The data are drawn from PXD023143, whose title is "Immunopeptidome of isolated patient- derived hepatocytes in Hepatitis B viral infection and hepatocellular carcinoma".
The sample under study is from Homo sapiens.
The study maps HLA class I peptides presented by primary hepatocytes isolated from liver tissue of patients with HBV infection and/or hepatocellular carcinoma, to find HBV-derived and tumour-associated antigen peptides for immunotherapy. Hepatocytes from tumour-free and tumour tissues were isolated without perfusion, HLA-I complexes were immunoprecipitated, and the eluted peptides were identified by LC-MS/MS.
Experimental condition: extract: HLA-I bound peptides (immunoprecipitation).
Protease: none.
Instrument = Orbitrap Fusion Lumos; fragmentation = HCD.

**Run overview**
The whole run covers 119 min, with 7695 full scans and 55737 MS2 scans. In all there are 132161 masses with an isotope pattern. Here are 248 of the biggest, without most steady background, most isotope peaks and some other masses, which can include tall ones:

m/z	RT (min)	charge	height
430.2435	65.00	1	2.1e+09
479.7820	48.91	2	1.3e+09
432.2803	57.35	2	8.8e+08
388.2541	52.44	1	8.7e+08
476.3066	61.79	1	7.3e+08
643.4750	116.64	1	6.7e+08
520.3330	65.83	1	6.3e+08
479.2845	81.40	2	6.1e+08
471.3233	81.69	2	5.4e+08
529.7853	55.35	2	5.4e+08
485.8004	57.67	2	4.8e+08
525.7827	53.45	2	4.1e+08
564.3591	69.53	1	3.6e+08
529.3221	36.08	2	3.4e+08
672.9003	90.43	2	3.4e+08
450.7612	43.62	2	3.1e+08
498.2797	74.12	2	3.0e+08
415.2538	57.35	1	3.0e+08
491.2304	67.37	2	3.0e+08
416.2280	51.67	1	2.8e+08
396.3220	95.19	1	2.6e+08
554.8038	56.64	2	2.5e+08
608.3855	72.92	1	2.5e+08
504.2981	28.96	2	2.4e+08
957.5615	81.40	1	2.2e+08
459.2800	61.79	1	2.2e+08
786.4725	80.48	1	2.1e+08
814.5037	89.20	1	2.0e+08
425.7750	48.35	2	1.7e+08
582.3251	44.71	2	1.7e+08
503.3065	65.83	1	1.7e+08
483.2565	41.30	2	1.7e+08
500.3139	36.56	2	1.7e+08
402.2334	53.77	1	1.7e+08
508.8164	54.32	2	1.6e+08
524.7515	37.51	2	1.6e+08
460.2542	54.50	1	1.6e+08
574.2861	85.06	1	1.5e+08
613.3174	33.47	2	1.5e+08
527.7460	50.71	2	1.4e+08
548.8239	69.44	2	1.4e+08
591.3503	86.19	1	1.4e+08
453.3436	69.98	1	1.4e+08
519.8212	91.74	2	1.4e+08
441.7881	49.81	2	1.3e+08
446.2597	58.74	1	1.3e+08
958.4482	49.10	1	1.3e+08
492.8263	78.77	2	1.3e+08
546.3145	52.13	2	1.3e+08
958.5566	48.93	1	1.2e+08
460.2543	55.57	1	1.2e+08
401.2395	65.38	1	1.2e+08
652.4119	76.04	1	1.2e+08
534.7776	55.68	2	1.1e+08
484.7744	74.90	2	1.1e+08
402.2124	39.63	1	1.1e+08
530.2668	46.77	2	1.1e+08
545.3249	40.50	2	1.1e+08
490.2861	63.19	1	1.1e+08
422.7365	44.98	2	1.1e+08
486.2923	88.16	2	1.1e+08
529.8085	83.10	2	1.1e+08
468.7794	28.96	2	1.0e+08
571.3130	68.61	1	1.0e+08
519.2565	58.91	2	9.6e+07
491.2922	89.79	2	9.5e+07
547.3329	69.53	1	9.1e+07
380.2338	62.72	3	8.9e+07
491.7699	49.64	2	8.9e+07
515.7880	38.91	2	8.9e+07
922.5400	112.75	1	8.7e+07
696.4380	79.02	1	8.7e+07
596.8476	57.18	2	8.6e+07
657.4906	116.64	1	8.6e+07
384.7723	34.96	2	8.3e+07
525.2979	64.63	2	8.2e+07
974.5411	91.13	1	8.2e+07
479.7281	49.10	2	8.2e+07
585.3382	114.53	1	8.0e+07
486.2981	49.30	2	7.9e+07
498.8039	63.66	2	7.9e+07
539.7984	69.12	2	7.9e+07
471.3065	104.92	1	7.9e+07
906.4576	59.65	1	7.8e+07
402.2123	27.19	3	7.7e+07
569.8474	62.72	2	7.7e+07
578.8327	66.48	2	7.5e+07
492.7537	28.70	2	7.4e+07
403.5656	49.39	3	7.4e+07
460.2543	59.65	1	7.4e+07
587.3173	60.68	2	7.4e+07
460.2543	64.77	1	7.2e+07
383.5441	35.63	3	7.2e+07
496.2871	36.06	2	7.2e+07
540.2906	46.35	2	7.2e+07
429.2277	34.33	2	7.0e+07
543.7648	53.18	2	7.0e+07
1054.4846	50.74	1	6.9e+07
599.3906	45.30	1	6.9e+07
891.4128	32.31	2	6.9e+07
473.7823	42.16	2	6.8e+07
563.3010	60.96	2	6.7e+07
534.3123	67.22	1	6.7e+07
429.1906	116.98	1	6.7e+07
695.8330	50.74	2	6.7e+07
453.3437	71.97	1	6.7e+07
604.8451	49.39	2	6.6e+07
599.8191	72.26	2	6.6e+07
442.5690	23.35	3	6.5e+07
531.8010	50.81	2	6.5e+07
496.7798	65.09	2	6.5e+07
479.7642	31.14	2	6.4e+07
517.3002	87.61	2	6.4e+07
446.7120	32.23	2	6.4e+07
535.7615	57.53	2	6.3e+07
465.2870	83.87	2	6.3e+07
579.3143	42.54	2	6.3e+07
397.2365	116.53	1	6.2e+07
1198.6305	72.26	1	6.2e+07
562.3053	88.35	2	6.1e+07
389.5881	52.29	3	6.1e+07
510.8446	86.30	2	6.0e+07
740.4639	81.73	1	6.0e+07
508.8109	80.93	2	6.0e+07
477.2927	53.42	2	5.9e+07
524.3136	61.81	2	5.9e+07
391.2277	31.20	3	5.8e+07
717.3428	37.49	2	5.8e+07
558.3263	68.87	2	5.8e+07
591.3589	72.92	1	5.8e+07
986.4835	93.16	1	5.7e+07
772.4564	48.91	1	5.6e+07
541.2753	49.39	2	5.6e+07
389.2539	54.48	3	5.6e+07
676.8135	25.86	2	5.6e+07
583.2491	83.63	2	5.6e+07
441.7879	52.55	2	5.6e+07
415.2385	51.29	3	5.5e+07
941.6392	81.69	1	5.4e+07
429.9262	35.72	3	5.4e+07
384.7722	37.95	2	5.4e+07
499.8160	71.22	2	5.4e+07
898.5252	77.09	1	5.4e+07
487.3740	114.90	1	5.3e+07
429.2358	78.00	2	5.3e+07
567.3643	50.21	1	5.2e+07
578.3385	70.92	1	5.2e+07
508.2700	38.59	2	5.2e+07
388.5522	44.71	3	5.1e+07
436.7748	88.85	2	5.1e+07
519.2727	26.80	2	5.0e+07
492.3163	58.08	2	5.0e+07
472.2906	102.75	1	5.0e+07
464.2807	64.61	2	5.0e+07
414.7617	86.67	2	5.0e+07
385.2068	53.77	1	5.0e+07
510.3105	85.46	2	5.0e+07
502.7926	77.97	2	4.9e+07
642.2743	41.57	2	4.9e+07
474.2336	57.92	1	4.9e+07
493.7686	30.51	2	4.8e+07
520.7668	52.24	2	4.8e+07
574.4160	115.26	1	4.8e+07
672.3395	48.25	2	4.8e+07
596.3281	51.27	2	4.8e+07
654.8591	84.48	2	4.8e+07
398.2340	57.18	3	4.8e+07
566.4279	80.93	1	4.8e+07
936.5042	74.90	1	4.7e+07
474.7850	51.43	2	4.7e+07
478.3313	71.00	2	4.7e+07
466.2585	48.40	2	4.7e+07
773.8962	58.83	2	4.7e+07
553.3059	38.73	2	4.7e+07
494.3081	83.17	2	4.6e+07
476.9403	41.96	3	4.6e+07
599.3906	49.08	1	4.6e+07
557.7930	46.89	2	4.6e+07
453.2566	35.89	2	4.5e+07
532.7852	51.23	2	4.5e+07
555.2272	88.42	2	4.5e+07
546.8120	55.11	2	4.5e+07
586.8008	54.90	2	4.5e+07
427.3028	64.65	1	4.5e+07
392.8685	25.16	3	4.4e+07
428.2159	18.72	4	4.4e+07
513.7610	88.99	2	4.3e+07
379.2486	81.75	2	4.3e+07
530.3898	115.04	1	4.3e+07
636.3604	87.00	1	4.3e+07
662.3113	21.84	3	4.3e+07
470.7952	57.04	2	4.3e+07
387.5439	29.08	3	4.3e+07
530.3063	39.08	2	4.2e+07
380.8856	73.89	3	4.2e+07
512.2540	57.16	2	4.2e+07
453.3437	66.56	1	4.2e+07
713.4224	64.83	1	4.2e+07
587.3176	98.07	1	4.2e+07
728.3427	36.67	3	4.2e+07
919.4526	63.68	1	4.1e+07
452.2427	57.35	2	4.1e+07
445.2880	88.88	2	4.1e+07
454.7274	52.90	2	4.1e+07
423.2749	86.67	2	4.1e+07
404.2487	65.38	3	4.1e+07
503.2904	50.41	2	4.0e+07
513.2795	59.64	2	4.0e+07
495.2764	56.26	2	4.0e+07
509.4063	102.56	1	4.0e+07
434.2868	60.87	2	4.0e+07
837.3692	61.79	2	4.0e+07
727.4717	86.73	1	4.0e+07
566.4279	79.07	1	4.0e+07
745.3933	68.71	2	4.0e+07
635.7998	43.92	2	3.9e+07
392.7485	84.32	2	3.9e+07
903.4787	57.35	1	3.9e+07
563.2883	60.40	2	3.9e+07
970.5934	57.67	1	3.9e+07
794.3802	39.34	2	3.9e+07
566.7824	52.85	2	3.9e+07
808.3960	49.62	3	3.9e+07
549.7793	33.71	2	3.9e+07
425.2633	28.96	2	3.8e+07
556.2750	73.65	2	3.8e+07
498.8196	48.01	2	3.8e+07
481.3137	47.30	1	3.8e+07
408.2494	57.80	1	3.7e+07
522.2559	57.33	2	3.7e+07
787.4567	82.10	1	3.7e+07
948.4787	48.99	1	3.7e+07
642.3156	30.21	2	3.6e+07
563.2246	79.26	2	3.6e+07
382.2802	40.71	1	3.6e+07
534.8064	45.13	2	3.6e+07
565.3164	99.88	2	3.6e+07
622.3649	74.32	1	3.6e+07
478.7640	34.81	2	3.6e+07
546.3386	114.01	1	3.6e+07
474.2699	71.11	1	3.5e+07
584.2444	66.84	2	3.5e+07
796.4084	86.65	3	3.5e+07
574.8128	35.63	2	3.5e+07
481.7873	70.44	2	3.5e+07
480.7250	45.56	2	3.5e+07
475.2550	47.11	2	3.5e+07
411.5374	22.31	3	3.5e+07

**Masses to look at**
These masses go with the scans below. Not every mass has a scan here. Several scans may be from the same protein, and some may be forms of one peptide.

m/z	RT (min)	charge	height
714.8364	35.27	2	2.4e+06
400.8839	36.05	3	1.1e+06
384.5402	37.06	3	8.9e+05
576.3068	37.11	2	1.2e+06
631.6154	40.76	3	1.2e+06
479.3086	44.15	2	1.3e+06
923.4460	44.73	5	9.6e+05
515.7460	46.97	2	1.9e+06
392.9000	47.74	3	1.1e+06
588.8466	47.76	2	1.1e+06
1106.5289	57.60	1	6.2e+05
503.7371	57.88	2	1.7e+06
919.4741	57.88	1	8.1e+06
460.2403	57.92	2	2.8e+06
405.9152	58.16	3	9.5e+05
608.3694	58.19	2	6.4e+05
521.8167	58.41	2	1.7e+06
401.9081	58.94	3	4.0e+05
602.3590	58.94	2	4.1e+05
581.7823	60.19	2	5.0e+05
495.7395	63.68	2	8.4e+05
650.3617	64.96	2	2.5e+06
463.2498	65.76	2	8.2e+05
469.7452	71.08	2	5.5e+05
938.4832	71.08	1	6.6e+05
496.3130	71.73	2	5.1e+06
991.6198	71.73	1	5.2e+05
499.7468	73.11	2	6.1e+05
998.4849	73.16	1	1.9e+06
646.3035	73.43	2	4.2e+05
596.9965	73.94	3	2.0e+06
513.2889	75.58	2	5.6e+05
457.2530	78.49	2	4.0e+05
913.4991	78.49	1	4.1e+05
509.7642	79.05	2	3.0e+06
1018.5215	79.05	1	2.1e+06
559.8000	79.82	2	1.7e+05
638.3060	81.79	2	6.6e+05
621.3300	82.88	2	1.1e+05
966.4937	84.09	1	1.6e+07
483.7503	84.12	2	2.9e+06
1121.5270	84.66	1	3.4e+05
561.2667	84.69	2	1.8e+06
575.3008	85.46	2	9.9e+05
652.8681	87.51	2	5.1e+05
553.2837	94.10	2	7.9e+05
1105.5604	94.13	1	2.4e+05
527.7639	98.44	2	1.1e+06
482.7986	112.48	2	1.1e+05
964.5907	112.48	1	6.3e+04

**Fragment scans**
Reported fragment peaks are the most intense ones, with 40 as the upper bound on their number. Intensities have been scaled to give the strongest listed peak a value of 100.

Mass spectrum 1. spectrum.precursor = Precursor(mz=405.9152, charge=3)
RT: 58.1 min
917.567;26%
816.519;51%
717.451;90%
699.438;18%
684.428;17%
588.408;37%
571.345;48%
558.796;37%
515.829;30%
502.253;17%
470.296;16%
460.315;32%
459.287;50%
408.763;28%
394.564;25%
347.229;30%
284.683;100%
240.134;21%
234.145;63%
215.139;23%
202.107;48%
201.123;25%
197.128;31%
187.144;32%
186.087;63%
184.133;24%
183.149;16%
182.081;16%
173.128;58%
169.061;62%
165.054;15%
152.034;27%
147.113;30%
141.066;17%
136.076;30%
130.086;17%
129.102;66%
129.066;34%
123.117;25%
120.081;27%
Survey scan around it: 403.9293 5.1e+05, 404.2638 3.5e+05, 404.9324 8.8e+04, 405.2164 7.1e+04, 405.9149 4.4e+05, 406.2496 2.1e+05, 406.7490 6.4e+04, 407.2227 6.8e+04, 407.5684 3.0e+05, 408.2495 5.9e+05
Matched peaks: 129.102: y1-H2O+; 130.086: y1-NH3+; 147.113: y1+; 169.061: b2-NH3+; 173.128: TV-CO internal; 186.087: b2+; 187.144: LT-CO internal; 197.128: LT-H2O internal; 201.123: TV internal; 215.139: LT internal; 234.145: y2+; 347.229: y3+; 408.763: y7++; 459.287: y8++; 460.315: y4+; 470.296: VEKL internal; 515.829: y9++; 571.345: y10-NH3++; 588.408: y5+; 699.438: y6-H2O+; 717.451: y6+; 816.519: y7+; 917.567: y8+
Call: GQLTVEKLISK
Conf.: 99%

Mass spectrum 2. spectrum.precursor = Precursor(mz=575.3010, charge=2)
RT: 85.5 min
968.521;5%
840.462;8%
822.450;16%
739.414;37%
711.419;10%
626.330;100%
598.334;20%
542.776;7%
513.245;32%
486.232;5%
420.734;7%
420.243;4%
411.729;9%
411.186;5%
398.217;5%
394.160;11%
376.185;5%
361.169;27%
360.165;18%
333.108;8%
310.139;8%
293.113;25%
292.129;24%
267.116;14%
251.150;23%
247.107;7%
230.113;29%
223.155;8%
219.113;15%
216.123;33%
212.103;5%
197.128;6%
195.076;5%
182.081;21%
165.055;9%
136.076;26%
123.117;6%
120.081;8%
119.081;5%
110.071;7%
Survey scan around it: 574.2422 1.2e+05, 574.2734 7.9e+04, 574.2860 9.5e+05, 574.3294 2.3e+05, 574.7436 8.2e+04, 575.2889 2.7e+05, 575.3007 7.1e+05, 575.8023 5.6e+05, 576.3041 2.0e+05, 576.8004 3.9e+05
Matched peaks: 110.071: immonium H; 120.081: immonium F; 136.076: immonium Y; 182.081: y1+; 212.103: TQ-H2O internal; 223.155: a2+; 230.113: TQ internal; 251.150: b2+; 292.129: y2-H2O+; 293.113: y2-NH3+; 310.139: y2+; 376.185: LFD internal; 394.160: y3-NH3+; 398.217: b3+; 411.186: y3+; 411.729: b7-H2O++; 420.734: b7++; 513.245: b4+; 598.334: a5+; 626.330: b5+; 711.419: a6+; 739.414: b6+; 822.450: b7-H2O+; 840.462: b7+; 968.521: b8+
Call: HLFDIITQY
Conf.: 99%

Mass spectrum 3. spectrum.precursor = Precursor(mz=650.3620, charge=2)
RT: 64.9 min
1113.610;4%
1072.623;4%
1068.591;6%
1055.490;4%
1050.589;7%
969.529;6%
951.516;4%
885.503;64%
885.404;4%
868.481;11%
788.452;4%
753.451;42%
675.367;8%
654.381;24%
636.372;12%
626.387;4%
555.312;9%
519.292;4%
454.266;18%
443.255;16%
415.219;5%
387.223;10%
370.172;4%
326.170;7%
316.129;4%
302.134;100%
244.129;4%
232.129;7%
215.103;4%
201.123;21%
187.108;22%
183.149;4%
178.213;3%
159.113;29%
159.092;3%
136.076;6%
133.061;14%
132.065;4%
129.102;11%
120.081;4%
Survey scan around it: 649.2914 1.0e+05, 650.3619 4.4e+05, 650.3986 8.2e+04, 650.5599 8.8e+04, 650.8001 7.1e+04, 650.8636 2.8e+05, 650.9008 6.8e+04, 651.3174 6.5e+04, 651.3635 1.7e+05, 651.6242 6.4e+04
Matched peaks: 133.061: y1+; 159.113: a2+; 187.108: b2+; 201.123: TV internal; 215.103: y2-NH3+; 232.129: y2+; 244.129: DK internal; 302.134: b3+; 326.170: DIP internal; 387.223: a4+; 415.219: b4+; 443.255: y8++; 454.266: PLDK internal; 555.312: PLDKT internal; 654.381: PLDKTV internal; 675.367: y6+; 788.452: y7+; 868.481: b8+; 885.503: y8+; 951.516: b9-H2O+; 969.529: b9+; 1050.589: b10-H2O+; 1068.591: b10+; 1113.610: y10+
Call: SVDIPLDKTVVN
Conf.: 99%

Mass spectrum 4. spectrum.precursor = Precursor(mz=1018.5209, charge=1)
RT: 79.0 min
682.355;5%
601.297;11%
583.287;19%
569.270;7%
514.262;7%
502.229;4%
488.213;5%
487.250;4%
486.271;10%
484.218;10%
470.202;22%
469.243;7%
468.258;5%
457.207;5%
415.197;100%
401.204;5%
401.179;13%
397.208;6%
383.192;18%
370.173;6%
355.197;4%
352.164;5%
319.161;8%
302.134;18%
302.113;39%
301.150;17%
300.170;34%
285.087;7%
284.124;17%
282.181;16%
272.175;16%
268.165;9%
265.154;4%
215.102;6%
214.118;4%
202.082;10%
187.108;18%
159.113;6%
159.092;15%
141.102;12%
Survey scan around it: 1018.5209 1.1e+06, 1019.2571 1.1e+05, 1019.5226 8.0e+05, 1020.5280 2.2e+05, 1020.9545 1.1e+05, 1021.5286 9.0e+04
Matched peaks: 159.092: immonium W; 187.108: y2-H2O+; 202.082: NS internal; 214.118: VN internal; 215.102: DV internal; 272.175: a2+; 284.124: DVS-H2O internal; 300.170: b2+; 301.150: y3-H2O+; 302.113: WD internal; 302.134: DVS internal; 319.161: y3+; 401.179: WDV internal; 401.204: y4-NH3+; 415.197: b3+; 486.271: a4+; 487.250: y5-H2O+; 488.213: WDVS internal; 514.262: b4+; 583.287: b5-H2O+; 601.297: b5+; 682.355: b6-H2O+
Call: IWDVSVNSV
Conf.: 99%

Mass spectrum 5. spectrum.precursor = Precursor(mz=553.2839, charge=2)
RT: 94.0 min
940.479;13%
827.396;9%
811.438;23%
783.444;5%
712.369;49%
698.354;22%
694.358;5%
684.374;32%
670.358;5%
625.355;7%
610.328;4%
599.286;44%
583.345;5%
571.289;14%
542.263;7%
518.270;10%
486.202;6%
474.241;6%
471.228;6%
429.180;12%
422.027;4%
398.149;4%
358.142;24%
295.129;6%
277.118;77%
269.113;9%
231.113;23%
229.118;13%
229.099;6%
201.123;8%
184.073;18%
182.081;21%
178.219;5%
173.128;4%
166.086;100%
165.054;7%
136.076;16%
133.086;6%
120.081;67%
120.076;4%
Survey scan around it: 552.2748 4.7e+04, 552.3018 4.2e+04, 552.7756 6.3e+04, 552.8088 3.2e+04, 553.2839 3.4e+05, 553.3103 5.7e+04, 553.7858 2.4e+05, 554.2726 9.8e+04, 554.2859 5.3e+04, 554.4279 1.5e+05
Matched peaks: 120.081: immonium F; 166.086: y1+; 201.123: VE-CO internal; 229.099: PM internal; 229.118: VE internal; 277.118: y2-H2O+; 295.129: y2+; 358.142: PME internal; 429.180: PMEA internal; 471.228: b4+; 486.202: PMEAG internal; 542.263: b5+; 571.289: a6+; 599.286: b6+; 684.374: a7+; 694.358: b7-H2O+; 712.369: b7+; 783.444: a8+; 811.438: b8+; 940.479: b9+
Call: LPMEAGLVEF
Conf.: 99%

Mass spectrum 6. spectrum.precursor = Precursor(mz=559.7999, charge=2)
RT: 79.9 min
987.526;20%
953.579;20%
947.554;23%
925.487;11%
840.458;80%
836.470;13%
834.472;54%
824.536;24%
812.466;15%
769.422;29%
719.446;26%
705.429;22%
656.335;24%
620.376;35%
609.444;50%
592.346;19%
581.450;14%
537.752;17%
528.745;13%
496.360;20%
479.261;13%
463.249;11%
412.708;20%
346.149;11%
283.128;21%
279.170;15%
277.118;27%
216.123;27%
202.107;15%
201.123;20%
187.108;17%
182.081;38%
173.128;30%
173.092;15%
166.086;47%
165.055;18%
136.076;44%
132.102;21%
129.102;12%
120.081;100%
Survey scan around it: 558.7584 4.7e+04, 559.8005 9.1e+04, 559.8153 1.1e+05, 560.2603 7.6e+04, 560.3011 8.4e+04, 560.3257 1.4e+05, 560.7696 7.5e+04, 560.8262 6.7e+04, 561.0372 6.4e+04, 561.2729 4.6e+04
Matched peaks: 136.076: immonium Y; 182.081: y1+; 283.128: y2+; 479.261: b4+; 592.346: b5+; 705.429: b6+; 836.470: b7+
Call: LLHDILMTY
Conf.: 99%

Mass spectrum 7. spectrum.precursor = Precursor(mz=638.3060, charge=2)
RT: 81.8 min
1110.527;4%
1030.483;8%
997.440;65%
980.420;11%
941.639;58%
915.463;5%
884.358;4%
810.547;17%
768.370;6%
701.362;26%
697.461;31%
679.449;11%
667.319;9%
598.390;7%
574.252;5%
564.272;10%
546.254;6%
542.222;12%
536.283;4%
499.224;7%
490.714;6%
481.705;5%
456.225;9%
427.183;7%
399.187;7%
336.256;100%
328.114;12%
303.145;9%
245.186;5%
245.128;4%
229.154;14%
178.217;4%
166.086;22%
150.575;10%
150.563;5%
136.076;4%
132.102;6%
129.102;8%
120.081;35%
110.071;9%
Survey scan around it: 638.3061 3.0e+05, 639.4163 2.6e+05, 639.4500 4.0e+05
Matched peaks: 120.081: immonium F; 166.086: y1+; 456.225: b4+; 542.222: PNTND internal; 667.319: b6+; 768.370: b7+; 980.420: b9-NH3+; 997.440: b9+; 1110.527: b10+
Call: IPMNPNTNDLF
Conf.: 99%

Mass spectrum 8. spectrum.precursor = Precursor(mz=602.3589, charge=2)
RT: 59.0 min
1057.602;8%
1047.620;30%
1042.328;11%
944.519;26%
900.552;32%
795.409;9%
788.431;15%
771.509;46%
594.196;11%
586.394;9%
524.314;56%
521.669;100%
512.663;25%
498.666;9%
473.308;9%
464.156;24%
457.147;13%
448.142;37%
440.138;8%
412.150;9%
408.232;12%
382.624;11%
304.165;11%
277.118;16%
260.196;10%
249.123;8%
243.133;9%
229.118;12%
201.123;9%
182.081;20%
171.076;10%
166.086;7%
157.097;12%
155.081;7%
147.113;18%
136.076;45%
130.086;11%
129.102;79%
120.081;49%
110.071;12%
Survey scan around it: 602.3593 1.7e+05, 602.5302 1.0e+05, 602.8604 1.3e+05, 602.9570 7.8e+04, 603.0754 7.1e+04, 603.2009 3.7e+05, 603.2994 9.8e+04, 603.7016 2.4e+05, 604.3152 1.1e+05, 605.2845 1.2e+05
Matched peaks: 120.081: immonium F; 129.102: a2+; 130.086: y1-NH3+; 147.113: y1+; 157.097: b2+; 249.123: FE-CO internal; 260.196: y2+; 277.118: FE internal; 304.165: b3+; 473.308: y4+; 524.314: y9++; 586.394: y5+; 771.509: y7+; 900.552: y8+; 944.519: b9+; 1047.620: y9+; 1057.602: b10+
Call: GVFEGKLNVIK
Conf.: 99%

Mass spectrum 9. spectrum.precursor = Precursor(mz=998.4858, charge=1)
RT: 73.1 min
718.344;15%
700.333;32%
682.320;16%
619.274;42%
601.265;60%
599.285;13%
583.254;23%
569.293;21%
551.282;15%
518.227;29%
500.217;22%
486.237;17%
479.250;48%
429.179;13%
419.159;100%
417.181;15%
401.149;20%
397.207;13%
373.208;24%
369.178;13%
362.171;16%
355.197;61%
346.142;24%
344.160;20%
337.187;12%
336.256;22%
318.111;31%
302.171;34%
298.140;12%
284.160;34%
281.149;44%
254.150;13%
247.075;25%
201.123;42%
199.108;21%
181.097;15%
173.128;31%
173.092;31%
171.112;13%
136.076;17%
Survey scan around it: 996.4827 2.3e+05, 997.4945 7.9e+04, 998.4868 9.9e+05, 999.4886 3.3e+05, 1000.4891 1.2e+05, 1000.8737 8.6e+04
Matched peaks: 136.076: immonium Y; 173.128: a2+; 201.123: b2+; 281.149: y2+; 302.171: b3+; 318.111: AMD internal; 346.142: MDV internal; 355.197: b4-H2O+; 373.208: b4+; 417.181: AMDV internal; 419.159: TAMD internal; 486.237: b5-H2O+; 601.265: b6-H2O+; 619.274: b6+; 700.333: b7-H2O+; 718.344: b7+
Call: TVTAMDVVY
Conf.: 99%

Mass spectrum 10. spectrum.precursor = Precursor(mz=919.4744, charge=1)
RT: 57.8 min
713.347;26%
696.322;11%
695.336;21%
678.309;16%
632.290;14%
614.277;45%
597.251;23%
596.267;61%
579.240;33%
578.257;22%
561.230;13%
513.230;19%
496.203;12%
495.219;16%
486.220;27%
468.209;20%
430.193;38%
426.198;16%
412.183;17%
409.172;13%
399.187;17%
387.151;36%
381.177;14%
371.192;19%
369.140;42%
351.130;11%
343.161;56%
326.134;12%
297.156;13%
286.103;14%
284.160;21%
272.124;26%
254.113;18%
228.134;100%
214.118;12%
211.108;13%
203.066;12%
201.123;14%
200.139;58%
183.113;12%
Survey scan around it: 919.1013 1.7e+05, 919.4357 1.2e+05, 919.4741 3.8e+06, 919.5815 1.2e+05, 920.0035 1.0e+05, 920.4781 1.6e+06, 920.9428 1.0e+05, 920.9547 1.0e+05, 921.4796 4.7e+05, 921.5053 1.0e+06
Matched peaks: 200.139: a2+; 228.134: b2+; 343.161: b3+; 412.183: b4-H2O+; 430.193: b4+; 513.230: b5-H2O+; 614.277: b6-H2O+; 632.290: b6+; 713.347: b7-H2O+
Call: NLDSTTVAV
Conf.: 99%

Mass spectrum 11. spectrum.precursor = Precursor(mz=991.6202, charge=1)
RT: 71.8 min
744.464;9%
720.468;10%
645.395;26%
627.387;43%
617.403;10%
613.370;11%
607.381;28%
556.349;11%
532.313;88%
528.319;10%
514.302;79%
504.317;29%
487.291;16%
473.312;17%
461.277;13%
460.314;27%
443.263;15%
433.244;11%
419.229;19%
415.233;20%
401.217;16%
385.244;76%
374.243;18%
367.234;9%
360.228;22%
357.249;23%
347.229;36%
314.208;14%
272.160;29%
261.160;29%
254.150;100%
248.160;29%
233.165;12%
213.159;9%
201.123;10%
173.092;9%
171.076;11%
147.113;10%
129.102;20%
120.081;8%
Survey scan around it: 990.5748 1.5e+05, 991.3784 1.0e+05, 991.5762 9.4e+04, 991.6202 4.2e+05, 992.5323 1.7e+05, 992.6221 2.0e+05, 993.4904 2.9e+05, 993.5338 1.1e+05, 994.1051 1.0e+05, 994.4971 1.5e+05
Matched peaks: 120.081: immonium F; 129.102: y1-H2O+; 147.113: y1+; 173.092: b2+; 201.123: TV internal; 213.159: VI internal; 233.165: IF-CO internal; 248.160: y2+; 261.160: IF internal; 272.160: b3+; 314.208: TVI internal; 347.229: y3+; 357.249: a4+; 360.228: VIF internal; 367.234: b4-H2O+; 374.243: IFI internal; 385.244: b4+; 460.314: y4+; 461.277: TVIF internal; 473.312: VIFI internal; 504.317: a5+; 514.302: b5-H2O+; 532.313: b5+; 607.381: y5+; 617.403: a6+; 627.387: b6-H2O+; 645.395: b6+; 720.468: y6+; 744.464: b7+
Call: ATVIFIVTK
Conf.: 99%

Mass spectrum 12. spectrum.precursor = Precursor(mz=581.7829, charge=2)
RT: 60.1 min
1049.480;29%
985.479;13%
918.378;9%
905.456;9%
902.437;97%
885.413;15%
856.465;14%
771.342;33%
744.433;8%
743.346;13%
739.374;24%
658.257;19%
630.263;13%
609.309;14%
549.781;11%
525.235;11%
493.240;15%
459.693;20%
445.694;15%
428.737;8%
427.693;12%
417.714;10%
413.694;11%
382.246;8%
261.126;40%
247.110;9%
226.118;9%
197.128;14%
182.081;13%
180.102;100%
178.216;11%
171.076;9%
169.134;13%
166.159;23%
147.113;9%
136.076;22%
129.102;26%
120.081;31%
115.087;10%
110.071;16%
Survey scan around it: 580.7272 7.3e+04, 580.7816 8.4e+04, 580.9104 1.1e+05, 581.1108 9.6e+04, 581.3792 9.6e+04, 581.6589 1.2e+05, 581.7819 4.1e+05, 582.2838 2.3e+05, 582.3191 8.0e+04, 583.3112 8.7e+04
Matched peaks: 110.071: immonium H; 136.076: immonium Y; 197.128: b2-CH4SO+; 261.126: b2+; 382.246: y3+; 459.693: b7++; 493.240: y8-CH4SO++; 525.235: y8++; 549.781: precursor-CH4SO++; 739.374: y6+; 885.413: y7-NH3+; 902.437: y7+; 918.378: b7+; 985.479: y8-CH4SO+; 1049.480: y8+
Call: IM(ox)YDQNHLL
Conf.: 99%

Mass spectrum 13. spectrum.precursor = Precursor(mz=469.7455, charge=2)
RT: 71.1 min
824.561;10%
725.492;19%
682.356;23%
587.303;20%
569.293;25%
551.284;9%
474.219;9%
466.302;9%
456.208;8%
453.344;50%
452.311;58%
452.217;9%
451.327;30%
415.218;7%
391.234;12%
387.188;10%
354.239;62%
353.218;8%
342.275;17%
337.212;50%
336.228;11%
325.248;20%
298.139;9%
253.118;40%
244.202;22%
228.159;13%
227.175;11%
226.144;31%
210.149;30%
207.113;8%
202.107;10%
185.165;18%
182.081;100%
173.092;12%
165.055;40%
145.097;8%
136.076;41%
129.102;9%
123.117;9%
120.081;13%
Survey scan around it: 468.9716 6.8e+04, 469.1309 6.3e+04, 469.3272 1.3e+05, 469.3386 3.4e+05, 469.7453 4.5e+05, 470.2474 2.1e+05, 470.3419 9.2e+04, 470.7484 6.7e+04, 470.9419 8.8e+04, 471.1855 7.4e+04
Matched peaks: 136.076: immonium Y; 145.097: a2+; 173.092: b2+; 182.081: y1+; 253.118: y2+; 387.188: b4+; 415.218: VDSL internal; 456.208: b5-H2O+; 474.219: b5+; 569.293: b6-H2O+; 587.303: b6+
Call: TAVDSLVAY
Conf.: 95%

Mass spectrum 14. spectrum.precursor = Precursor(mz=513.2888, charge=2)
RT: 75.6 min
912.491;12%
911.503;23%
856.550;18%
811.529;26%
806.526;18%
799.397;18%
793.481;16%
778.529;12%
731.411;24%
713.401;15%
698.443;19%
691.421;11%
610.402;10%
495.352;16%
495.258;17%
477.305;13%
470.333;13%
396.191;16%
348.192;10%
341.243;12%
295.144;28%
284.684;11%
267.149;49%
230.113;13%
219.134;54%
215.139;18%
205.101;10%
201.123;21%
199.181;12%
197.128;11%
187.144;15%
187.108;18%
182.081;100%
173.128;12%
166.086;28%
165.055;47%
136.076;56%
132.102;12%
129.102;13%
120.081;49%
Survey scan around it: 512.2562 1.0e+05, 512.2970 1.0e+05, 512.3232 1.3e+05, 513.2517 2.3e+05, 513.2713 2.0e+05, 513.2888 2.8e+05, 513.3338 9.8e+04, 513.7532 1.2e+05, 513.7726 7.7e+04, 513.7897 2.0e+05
Matched peaks: 136.076: immonium Y; 182.081: y1+; 205.101: a2+; 713.401: b7-H2O+; 731.411: b7+; 793.481: y7+
Call: TMKILGSLY
Conf.: 90%

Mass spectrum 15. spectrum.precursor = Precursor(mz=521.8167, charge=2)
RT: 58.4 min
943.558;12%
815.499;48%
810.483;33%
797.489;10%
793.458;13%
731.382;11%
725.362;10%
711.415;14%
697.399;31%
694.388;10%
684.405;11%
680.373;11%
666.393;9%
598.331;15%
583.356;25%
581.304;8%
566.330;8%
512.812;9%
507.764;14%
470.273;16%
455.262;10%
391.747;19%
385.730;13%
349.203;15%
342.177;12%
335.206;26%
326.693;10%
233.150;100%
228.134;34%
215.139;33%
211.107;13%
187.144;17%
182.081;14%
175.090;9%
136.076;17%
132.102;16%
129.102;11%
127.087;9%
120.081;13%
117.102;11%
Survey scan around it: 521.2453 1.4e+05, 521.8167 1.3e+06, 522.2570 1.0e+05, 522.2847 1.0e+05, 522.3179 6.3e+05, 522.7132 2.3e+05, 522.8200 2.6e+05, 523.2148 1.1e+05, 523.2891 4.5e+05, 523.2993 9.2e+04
Matched peaks: 132.102: y1+; 211.107: b2-NH3+; 215.139: y2-H2O+; 228.134: b2+; 233.150: y2+; 342.177: NQV internal; 349.203: b6++; 455.262: NQVL internal; 470.273: b4+; 512.812: precursor-H2O++; 581.304: b5-NH3+; 598.331: b5+; 680.373: b6-NH3+; 697.399: b6+; 793.458: b7-NH3+; 797.489: y7-H2O+; 810.483: b7+; 815.499: y7+; 943.558: y8+
Call: VQKNQVLTL
Conf.: 99%

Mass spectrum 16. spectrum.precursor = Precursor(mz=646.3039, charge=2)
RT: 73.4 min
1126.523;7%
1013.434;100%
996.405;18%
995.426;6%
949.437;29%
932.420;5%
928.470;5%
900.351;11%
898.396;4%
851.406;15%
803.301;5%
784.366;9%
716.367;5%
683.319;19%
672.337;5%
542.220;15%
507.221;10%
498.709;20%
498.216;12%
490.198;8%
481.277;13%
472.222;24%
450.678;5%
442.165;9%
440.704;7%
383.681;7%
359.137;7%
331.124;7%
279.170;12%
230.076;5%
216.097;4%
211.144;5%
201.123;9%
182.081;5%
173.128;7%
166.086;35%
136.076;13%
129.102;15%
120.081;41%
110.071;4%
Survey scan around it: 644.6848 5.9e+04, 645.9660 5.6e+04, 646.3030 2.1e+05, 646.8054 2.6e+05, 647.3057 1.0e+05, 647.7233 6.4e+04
Against scan 7, this peptide measures about 16.00 Da heavier. The peaks in common include scan 7's y1+. Moved by the same mass: that scan's b4+ to 472.222, b6+ to 683.319, b7+ to 784.366, b9+ to 1013.434, b10+ to 1126.523.
Matched peaks: 120.081: immonium F; 166.086: y1+; 211.144: b2+; 216.097: NT internal; 230.076: ND internal; 279.170: y2+; 331.124: TND internal; 359.137: PM(ox)N internal; 472.222: b4+; 542.220: PNTND internal; 683.319: b6+; 784.366: b7+; 949.437: b9-CH4SO+; 995.426: b9-H2O+; 996.405: b9-NH3+; 1013.434: b9+; 1126.523: b10+
Call: IPM(ox)NPNTNDLF
Conf.: 98%

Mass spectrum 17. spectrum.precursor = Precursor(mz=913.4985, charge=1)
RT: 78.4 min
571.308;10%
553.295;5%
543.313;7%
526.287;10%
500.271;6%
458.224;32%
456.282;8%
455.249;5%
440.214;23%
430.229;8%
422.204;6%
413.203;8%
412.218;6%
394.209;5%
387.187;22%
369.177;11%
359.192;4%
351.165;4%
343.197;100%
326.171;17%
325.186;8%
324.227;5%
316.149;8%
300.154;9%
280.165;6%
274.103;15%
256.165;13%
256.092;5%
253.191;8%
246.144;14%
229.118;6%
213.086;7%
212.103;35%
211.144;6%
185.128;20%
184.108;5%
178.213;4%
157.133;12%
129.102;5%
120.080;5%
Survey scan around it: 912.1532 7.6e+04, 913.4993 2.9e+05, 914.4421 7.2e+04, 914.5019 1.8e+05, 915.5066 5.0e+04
Matched peaks: 157.133: a2+; 184.108: PN-CO internal; 185.128: b2+; 211.144: LP internal; 212.103: PN internal; 229.118: DL internal; 246.144: y2+; 256.092: ASD-H2O internal; 256.165: b3+; 274.103: ASD internal; 316.149: SDL internal; 325.186: b4-H2O+; 326.171: DLP internal; 343.197: b4+; 387.187: LASD internal; 413.203: SDLP internal; 430.229: a5+; 440.214: b5-H2O+; 456.282: y4+; 458.224: b5+; 543.313: a6+; 553.295: b6-H2O+; 571.308: b6+
Call: ALASDLPNL
Conf.: 99%

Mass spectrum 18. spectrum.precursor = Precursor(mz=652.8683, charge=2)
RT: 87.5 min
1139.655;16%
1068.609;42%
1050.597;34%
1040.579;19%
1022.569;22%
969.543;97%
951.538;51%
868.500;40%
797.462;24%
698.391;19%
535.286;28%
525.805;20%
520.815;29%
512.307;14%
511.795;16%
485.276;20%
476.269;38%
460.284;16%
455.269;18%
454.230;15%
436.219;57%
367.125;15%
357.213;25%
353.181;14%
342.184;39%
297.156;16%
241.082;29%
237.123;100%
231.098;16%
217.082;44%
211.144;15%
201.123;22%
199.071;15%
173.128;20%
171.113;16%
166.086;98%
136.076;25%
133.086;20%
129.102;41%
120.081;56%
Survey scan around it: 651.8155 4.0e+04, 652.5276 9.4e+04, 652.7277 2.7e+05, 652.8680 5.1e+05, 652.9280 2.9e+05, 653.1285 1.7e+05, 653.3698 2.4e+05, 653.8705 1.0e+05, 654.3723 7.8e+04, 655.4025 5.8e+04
Matched peaks: 120.081: immonium F; 166.086: y1+; 171.113: VA internal; 173.128: TV-CO internal; 201.123: TV internal; 211.144: PI internal; 237.123: y2+; 342.184: b3+; 357.213: LKD internal; 455.269: b4+; 476.269: b9-H2O++; 485.276: b9++; 525.805: b10-H2O++; 698.391: b6+; 797.462: b7+; 868.500: b8+; 951.538: b9-H2O+; 969.543: b9+; 1050.597: b10-H2O+; 1068.609: b10+; 1139.655: b11+
Call: MPILKDVATVAF
Conf.: 99%

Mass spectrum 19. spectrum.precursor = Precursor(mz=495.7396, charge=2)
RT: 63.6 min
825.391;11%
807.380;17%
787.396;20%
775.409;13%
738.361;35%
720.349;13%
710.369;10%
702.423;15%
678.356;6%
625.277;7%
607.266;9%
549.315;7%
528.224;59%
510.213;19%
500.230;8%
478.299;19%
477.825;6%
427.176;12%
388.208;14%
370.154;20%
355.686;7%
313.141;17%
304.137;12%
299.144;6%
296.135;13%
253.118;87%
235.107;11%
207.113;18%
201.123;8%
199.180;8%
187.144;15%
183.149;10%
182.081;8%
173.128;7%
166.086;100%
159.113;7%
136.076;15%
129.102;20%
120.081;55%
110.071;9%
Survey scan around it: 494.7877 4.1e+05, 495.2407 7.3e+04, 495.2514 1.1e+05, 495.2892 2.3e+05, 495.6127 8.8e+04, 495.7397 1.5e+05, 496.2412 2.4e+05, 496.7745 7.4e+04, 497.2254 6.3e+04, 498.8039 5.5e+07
Matched peaks: 110.071: immonium H; 120.081: immonium F; 166.086: y1+; 173.128: IS-CO internal; 201.123: IS internal; 235.107: y2-H2O+; 253.118: y2+; 296.135: HGT internal; 304.137: b6-H2O++; 313.141: b6++; 370.154: b3+; 427.176: b4+; 500.230: a5+; 510.213: b5-H2O+; 528.224: b5+; 607.266: b6-H2O+; 625.277: b6+; 710.369: a7+; 720.349: b7-H2O+; 738.361: b7+; 807.380: b8-H2O+; 825.391: b8+
Call: TMHGTPISF
Conf.: 99%

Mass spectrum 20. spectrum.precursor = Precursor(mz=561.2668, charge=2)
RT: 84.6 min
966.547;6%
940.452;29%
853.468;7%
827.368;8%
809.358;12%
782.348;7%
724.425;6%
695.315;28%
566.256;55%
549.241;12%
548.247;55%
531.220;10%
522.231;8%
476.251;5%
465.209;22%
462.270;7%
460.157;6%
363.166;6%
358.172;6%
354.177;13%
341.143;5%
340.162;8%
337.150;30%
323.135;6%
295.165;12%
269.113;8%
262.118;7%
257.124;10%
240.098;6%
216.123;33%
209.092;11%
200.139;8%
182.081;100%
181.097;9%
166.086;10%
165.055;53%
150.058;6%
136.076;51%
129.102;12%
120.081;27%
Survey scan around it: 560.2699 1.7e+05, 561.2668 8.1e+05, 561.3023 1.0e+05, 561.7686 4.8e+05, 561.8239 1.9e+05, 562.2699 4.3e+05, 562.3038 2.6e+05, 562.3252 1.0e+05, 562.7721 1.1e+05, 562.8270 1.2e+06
Matched peaks: 120.081: immonium F; 136.076: immonium Y; 181.097: a2+; 182.081: y1+; 209.092: b2+; 257.124: QQ internal; 262.118: FN internal; 295.165: y2+; 337.150: b3+; 340.162: QQT-H2O internal; 354.177: PQQ internal; 358.172: QQT internal; 363.166: TFN internal; 465.209: b4+; 476.251: TFNI internal; 548.247: b5-H2O+; 566.256: b5+; 695.315: b6-H2O+; 809.358: b7-H2O+; 827.368: b7+; 940.452: b8+
Call: (pyro)-QPQQTFNIY
Conf.: 99%

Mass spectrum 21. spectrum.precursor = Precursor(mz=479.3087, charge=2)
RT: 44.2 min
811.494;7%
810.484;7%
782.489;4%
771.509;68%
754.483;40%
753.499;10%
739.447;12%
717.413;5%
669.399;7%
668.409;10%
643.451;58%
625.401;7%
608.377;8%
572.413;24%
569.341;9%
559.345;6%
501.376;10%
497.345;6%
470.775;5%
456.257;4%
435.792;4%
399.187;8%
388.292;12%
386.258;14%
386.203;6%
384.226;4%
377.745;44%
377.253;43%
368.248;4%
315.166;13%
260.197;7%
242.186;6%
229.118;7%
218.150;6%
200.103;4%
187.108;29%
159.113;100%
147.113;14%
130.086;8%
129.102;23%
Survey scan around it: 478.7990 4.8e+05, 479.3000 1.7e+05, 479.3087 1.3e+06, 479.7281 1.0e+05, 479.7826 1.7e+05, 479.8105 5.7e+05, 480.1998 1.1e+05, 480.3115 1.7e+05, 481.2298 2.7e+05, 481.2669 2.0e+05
Matched peaks: 129.102: y1-H2O+; 130.086: y1-NH3+; 147.113: y1+; 159.113: a2+; 187.108: b2+; 200.103: QA internal; 242.186: y2-H2O+; 260.197: y2+; 315.166: b3+; 377.745: y7-NH3++; 384.226: QAAL internal; 386.203: b4+; 386.258: y7++; 388.292: y3+; 435.792: y8++; 501.376: y4+; 572.413: y5+; 643.451: y6+; 754.483: y7-NH3+; 771.509: y7+
Call: SVQAALKLK
Conf.: 99%
Likely also present: RALDLVAAK, charge 2, m/z 478.80; its peaks: 218.150: y2+; 456.257: b4+; 569.341: b5+; 668.409: b6+; 739.447: b7+; 810.484: b8+

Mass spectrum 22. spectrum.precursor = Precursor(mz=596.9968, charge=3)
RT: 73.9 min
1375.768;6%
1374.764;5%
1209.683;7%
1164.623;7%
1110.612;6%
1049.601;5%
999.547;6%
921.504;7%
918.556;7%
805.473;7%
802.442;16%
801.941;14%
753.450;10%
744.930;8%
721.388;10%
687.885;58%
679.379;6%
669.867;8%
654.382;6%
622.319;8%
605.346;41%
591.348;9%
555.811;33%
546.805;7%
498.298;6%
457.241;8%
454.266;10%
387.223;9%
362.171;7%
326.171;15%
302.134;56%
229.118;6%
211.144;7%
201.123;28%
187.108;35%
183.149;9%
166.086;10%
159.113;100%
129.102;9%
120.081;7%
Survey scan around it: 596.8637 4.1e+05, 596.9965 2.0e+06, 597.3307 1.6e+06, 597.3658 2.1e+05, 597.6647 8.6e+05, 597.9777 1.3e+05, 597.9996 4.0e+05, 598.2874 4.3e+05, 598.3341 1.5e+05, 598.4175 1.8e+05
Compared with scan 3, this peptide measures about 489.26 Da heavier. Recurring here: scan 3's b2+ and b3+. Moved by the same mass, divided by the ion's charge: scan 3's y1+ to 622.319 (y5+ here), y2+ to 721.388 (y6+ here), y6+ to 1164.623 (y10+ here), y8+ to 1374.764 (y12+ here), y8++ to 687.885 (y12++ here).
Matched peaks: 120.081: immonium F; 159.113: a2+; 166.086: y1+; 183.149: IP-CO internal; 187.108: b2+; 201.123: TV internal; 211.144: IP internal; 229.118: DI internal; 302.134: b3+; 326.171: DIP internal; 362.171: y3-H2O+; 454.266: PLDK internal; 457.241: VNKD internal; 622.319: y5+; 654.382: PLDKTV internal; 687.885: y12++; 721.388: y6+; 801.941: y14++; 802.442: y7-H2O+; 921.504: y8+; 1049.601: y9+; 1164.623: y10+; 1374.764: y12+; 1375.768: y12+ M+1
Call: SVDIPLDKTVVNKDVF
Conf.: 99%

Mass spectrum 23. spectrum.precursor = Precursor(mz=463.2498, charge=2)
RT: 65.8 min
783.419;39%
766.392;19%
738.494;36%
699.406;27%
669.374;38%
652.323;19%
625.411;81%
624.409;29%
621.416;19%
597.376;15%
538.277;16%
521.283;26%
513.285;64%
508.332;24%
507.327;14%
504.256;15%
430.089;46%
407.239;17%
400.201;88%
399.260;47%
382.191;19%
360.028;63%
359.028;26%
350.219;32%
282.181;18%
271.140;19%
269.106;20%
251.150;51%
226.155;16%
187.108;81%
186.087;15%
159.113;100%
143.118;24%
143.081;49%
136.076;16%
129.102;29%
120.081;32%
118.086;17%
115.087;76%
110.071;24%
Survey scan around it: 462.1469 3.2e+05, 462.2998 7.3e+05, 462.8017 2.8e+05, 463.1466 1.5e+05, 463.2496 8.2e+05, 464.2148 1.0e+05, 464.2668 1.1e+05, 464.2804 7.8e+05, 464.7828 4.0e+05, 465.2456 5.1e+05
Matched peaks: 110.071: immonium H; 115.087: a2+; 143.081: b2+; 271.140: NGV internal; 350.219: VIH internal; 382.191: y3-H2O+; 400.201: y3+; 407.239: GVIH internal; 513.285: y4+; 669.374: y6+; 766.392: y7-NH3+; 783.419: y7+
Call: AANGVIHML
Conf.: 99%

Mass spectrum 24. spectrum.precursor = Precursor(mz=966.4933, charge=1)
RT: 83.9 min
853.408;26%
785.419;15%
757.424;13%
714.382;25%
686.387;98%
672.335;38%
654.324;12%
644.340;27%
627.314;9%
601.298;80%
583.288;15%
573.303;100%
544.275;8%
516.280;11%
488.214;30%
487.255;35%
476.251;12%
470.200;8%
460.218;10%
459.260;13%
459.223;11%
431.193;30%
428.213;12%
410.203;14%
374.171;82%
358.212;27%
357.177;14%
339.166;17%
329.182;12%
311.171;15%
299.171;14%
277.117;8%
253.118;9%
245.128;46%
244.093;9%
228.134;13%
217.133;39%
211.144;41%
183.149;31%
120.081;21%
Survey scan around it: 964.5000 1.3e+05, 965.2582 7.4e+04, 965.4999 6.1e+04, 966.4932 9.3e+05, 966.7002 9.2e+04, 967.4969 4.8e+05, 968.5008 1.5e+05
Matched peaks: 120.081: immonium F; 183.149: a2+; 211.144: b2+; 228.134: GGL internal; 244.093: EGG internal; 253.118: y2+; 299.171: GGLA internal; 357.177: EGGL internal; 358.212: b3+; 374.171: PFE internal; 431.193: PFEG internal; 459.260: a4+; 487.255: b4+; 488.214: PFEGG internal; 516.280: a5+; 544.275: b5+; 573.303: a6+; 583.288: b6-H2O+; 601.298: b6+; 686.387: a7+; 714.382: b7+; 757.424: a8+; 785.419: b8+; 853.408: y8+
Call: LPFEGGLAY
Conf.: 99%

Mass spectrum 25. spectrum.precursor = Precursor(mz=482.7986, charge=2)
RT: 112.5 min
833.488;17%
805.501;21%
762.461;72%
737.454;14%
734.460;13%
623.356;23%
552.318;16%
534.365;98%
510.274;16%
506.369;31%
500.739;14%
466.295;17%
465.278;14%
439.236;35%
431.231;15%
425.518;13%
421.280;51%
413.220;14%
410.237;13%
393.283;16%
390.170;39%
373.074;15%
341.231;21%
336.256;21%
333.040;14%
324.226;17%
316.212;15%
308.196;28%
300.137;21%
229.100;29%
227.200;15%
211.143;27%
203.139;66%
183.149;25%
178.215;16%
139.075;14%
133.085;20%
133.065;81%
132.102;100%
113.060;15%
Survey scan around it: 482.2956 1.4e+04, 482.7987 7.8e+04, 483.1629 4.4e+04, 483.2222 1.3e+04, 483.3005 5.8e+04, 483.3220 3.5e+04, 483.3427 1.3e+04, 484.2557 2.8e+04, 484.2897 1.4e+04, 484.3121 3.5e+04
Matched peaks: 132.102: y1+; 183.149: a2+; 203.139: y2+; 211.143: b2+; 229.100: PM internal; 300.137: PMA internal; 308.196: PLP internal; 324.226: b3+; 393.283: a4+; 413.220: y4-H2O+; 421.280: b4+; 431.231: y4+; 439.236: PLPM internal; 506.369: a5+; 510.274: PLPMA internal; 534.365: b5+; 734.460: a7+; 762.461: b7+; 805.501: a8+; 833.488: b8+
Call: LPLPLPMAL
Conf.: 98%

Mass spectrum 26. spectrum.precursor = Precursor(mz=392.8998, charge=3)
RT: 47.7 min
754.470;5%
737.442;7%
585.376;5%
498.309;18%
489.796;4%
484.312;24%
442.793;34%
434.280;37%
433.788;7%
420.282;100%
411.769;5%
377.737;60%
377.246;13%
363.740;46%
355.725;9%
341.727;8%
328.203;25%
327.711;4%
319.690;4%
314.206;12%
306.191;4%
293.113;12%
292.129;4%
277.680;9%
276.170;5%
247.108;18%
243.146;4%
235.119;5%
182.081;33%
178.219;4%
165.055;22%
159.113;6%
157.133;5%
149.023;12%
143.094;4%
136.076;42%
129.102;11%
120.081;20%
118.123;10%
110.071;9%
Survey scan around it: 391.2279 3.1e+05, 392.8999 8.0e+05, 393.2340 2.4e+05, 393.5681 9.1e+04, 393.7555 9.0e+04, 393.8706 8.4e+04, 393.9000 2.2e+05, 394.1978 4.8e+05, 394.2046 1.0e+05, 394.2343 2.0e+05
Matched peaks: 136.076: immonium Y; 182.081: y1+; 277.680: b4++; 292.129: y2-H2O+; 293.113: y2-NH3+; 314.206: TVI internal; 319.690: b5-NH3++; 328.203: b5++; 377.737: b6++; 434.280: b7++; 489.796: b8-NH3++; 498.309: b8++; 737.442: b6-NH3+; 754.470: b6+
Call: RQIRTVIQY
Conf.: 90%

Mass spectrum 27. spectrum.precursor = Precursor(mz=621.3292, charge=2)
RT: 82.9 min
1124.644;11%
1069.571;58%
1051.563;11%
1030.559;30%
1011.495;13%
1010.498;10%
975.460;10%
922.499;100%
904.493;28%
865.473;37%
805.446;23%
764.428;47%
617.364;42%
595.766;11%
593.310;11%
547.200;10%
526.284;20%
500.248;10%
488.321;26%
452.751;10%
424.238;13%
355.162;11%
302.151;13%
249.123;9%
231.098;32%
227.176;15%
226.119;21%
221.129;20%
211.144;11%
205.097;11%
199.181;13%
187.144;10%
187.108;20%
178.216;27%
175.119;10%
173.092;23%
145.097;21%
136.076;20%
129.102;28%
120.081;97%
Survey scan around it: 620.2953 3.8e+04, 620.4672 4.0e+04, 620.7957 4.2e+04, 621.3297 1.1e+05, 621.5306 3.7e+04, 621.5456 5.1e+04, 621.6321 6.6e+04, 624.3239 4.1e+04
Matched peaks: 120.081: immonium F; 145.097: a2+; 173.092: b2+; 175.119: y1+; 199.181: IL-CO internal; 205.097: FG internal; 221.129: TF-CO internal; 227.176: IL internal; 249.123: TF internal; 302.151: b3-H2O+; 424.238: y7-H2O++; 452.751: y8-H2O++; 488.321: y4+; 526.284: y9-H2O++; 617.364: y5+; 764.428: y6+; 865.473: y7+; 904.493: y8-H2O+; 922.499: y8+; 1051.563: y9-H2O+; 1069.571: y9+
Call: ATFGTFESILR
Conf.: 99%

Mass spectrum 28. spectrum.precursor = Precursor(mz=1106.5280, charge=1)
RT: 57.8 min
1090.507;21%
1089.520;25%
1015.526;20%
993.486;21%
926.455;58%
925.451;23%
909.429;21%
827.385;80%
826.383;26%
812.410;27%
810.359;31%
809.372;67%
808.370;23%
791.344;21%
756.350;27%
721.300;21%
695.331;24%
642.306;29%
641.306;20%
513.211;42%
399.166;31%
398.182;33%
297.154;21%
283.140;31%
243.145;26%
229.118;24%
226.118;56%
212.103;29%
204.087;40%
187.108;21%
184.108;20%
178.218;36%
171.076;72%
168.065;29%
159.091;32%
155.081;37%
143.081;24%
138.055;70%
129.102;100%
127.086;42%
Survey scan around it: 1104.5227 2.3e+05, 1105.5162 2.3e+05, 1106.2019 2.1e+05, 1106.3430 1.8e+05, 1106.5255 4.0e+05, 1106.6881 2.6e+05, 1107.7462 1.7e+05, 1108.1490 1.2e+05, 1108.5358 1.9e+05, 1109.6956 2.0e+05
Matched peaks: 159.091: immonium W; 184.108: a2+; 212.103: b2+; 398.182: b3+; 399.166: PWD internal; 513.211: b4+; 641.306: PWDNK internal; 808.370: b7-H2O+; 826.383: b7+; 925.451: b8+
Call: NPWDNKAVY
Conf.: 95%

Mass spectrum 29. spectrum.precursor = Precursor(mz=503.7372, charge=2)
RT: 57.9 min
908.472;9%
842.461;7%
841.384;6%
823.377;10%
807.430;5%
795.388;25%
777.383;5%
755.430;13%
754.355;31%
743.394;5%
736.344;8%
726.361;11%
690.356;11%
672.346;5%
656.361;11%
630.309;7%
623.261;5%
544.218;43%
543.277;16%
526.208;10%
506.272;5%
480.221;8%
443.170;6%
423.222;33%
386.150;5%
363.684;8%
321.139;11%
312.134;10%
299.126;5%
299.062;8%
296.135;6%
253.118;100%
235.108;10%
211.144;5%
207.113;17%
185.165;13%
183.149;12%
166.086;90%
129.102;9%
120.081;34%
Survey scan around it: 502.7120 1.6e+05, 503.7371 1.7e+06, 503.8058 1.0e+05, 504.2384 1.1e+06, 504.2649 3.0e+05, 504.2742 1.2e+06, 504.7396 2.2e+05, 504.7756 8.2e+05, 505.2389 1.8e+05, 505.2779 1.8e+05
Relative to scan 19, the neutral mass is about 16.00 Da heavier. Shared peaks include that scan's y1+ and y2+. Shifted by that mass, divided by the ion's charge: scan 19's b3+ to 386.150, b4+ to 443.170, b5+ to 544.218, b6++ to 321.139, b7+ to 754.355.
Matched peaks: 120.081: immonium F; 166.086: y1+; 183.149: PI-CO internal; 211.144: PI internal; 235.108: y2-H2O+; 253.118: y2+; 296.135: HGT internal; 312.134: b6-H2O++; 321.139: b6++; 386.150: b3+; 443.170: b4+; 480.221: b5-CH4SO+; 526.208: b5-H2O+; 544.218: b5+; 623.261: b6-H2O+; 690.356: b7-CH4SO+; 726.361: a7+; 736.344: b7-H2O+; 754.355: b7+; 777.383: b8-CH4SO+; 823.377: b8-H2O+; 841.384: b8+
Call: TM(ox)HGTPISF
Conf.: 99%
Likely also present: VLKEEGVSF, charge 2, m/z 504.27; its peaks: 656.361: b6+; 755.430: b7+; 795.388: y7+; 842.461: b8+; 908.472: y8+

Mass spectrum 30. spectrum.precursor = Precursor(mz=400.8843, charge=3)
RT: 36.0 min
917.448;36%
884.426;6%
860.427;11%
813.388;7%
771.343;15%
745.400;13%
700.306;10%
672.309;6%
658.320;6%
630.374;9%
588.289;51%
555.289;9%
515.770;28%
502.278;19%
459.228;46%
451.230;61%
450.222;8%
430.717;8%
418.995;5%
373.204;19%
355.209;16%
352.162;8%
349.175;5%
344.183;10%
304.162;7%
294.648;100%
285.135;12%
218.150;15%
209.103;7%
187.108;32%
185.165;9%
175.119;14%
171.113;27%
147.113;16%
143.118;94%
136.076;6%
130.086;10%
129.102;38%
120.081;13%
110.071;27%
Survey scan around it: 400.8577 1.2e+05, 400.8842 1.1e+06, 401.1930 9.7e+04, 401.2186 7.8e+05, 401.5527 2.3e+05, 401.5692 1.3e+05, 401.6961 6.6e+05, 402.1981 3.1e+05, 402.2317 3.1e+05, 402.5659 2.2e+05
Matched peaks: 110.071: immonium H; 120.081: immonium F; 129.102: y1-H2O+; 130.086: y1-NH3+; 143.118: a2+; 147.113: y1+; 171.113: b2+; 209.103: HA internal; 218.150: y2+; 285.135: FH internal; 344.183: y9+++; 355.209: y3+; 373.204: y6++; 430.717: y7++; 450.222: y8-H2O++; 459.228: y8++; 502.278: y4+; 515.770: y9++; 630.374: y5+; 745.400: y6+; 860.427: y7+; 917.448: y8+
Call: AVLGDDKFHAK
Conf.: 99%

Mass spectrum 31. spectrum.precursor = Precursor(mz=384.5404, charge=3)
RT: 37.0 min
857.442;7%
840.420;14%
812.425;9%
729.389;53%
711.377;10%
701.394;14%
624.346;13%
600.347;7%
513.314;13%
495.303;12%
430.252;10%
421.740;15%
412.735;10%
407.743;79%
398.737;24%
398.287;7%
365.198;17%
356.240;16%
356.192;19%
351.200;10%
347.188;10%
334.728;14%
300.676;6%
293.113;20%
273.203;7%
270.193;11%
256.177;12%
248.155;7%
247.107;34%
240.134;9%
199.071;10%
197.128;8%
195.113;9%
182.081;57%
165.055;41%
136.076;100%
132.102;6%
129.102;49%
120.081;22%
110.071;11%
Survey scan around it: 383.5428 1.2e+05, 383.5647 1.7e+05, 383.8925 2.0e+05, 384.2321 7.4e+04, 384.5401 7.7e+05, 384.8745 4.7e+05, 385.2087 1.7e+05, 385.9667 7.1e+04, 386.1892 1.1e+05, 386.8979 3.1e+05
Matched peaks: 120.081: b2-NH3++; 136.076: immonium Y; 182.081: y1+; 248.155: b4-H2O++; 256.177: b2+; 293.113: y2-NH3+; 300.676: b5++; 356.192: b6-H2O++; 365.198: b6++; 412.735: b7-H2O++; 421.740: b7++; 495.303: b4-H2O+; 513.314: b4+; 600.347: b5+; 701.394: a6+; 711.377: b6-H2O+; 729.389: b6+
Call: RVKESEIQY
Conf.: 99%

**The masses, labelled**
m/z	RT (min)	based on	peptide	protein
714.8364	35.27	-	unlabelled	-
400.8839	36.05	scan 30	AVLGDDKFHAK	TFR2
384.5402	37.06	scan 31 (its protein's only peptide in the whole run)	RVKESEIQY	MPRIP (rests on one peptide)
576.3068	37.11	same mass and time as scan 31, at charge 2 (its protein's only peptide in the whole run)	RVKESEIQY	MPRIP (rests on one peptide)
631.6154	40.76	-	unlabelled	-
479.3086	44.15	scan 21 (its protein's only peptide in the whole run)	SVQAALKLK	CHTOP (rests on one peptide)
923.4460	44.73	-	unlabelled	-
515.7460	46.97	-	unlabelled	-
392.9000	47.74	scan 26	RQIRTVIQY	-
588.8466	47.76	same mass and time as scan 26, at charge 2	RQIRTVIQY	-
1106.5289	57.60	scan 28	NPWDNKAVY	SYVN1
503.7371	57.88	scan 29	TM(ox)HGTPISF	STAB1
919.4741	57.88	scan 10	NLDSTTVAV	CSRP1
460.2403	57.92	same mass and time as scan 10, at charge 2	NLDSTTVAV	CSRP1
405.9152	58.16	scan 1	GQLTVEKLISK	STAB1
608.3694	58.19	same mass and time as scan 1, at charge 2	GQLTVEKLISK	STAB1
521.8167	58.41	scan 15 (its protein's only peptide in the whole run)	VQKNQVLTL	TPMT (rests on one peptide)
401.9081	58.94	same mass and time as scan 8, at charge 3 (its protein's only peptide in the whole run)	GVFEGKLNVIK	MFNG (rests on one peptide)
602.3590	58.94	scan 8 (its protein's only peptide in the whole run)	GVFEGKLNVIK	MFNG (rests on one peptide)
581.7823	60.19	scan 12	IM(ox)YDQNHLL	CTR9
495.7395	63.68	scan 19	TMHGTPISF	STAB1
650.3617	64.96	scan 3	SVDIPLDKTVVN	RPL27
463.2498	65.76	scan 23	AANGVIHML	STAB1
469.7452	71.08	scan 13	TAVDSLVAY	CKAP4
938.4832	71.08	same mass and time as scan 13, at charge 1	TAVDSLVAY	CKAP4
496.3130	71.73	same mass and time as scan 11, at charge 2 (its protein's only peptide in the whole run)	ATVIFIVTK	UGT2B7 (rests on one peptide)
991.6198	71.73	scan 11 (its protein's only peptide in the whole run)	ATVIFIVTK	UGT2B7 (rests on one peptide)
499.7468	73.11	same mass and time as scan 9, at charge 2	TVTAMDVVY	H4C1
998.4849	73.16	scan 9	TVTAMDVVY	H4C1
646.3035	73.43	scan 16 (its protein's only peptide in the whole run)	IPM(ox)NPNTNDLF	LCP1 (rests on one peptide)
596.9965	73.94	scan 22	SVDIPLDKTVVNKDVF	RPL27
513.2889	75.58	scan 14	TMKILGSLY	CTR9
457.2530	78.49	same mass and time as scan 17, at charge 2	ALASDLPNL	STAB1
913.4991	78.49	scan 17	ALASDLPNL	STAB1
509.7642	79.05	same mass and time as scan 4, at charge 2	IWDVSVNSV	WDR1
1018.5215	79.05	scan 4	IWDVSVNSV	WDR1
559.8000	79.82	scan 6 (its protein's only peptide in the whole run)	LLHDILMTY	TBC1D15 (rests on one peptide)
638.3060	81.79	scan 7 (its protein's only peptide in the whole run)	IPMNPNTNDLF	LCP1 (rests on one peptide)
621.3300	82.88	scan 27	ATFGTFESILR	CKAP4
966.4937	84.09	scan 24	LPFEGGLAY	STAB1
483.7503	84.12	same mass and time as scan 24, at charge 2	LPFEGGLAY	STAB1
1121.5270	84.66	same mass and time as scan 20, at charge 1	(pyro)-QPQQTFNIY	STAB1
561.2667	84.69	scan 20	(pyro)-QPQQTFNIY	STAB1
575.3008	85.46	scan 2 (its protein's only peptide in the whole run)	HLFDIITQY	COG8 (rests on one peptide)
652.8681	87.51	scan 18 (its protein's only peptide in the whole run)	MPILKDVATVAF	CTBP1 (rests on one peptide)
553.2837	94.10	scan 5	LPMEAGLVEF	LPCAT2
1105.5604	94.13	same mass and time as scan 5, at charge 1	LPMEAGLVEF	LPCAT2
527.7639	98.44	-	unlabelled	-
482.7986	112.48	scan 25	LPLPLPMAL	AMOTL1
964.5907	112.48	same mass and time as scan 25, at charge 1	LPLPLPMAL	AMOTL1

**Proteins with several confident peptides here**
- Scans 1, 17, 19, 20, 23, 24 and 29: 6 peptides of Stabilin-1 (STAB1, Q9NY15). These scans cover residues 468-476, 582-592, 629-637, 1805-1813, 1818-1826 and 1850-1858 of its 2570 residues.
- Scans 3 and 22: 2 peptides of Large ribosomal subunit protein eL27 (RPL27, P61353). These scans cover residues 86-101 of its 136 residues.
- Scans 12 and 14: 2 peptides of RNA polymerase-associated protein CTR9 homolog (CTR9, Q6PD62). These scans cover residues 124-132 and 377-385 of its 1173 residues.
- Scans 13 and 27: 2 peptides of Cytoskeleton-associated protein 4 (CKAP4, Q07065). These scans cover residues 167-177 and 555-563 of its 602 residues.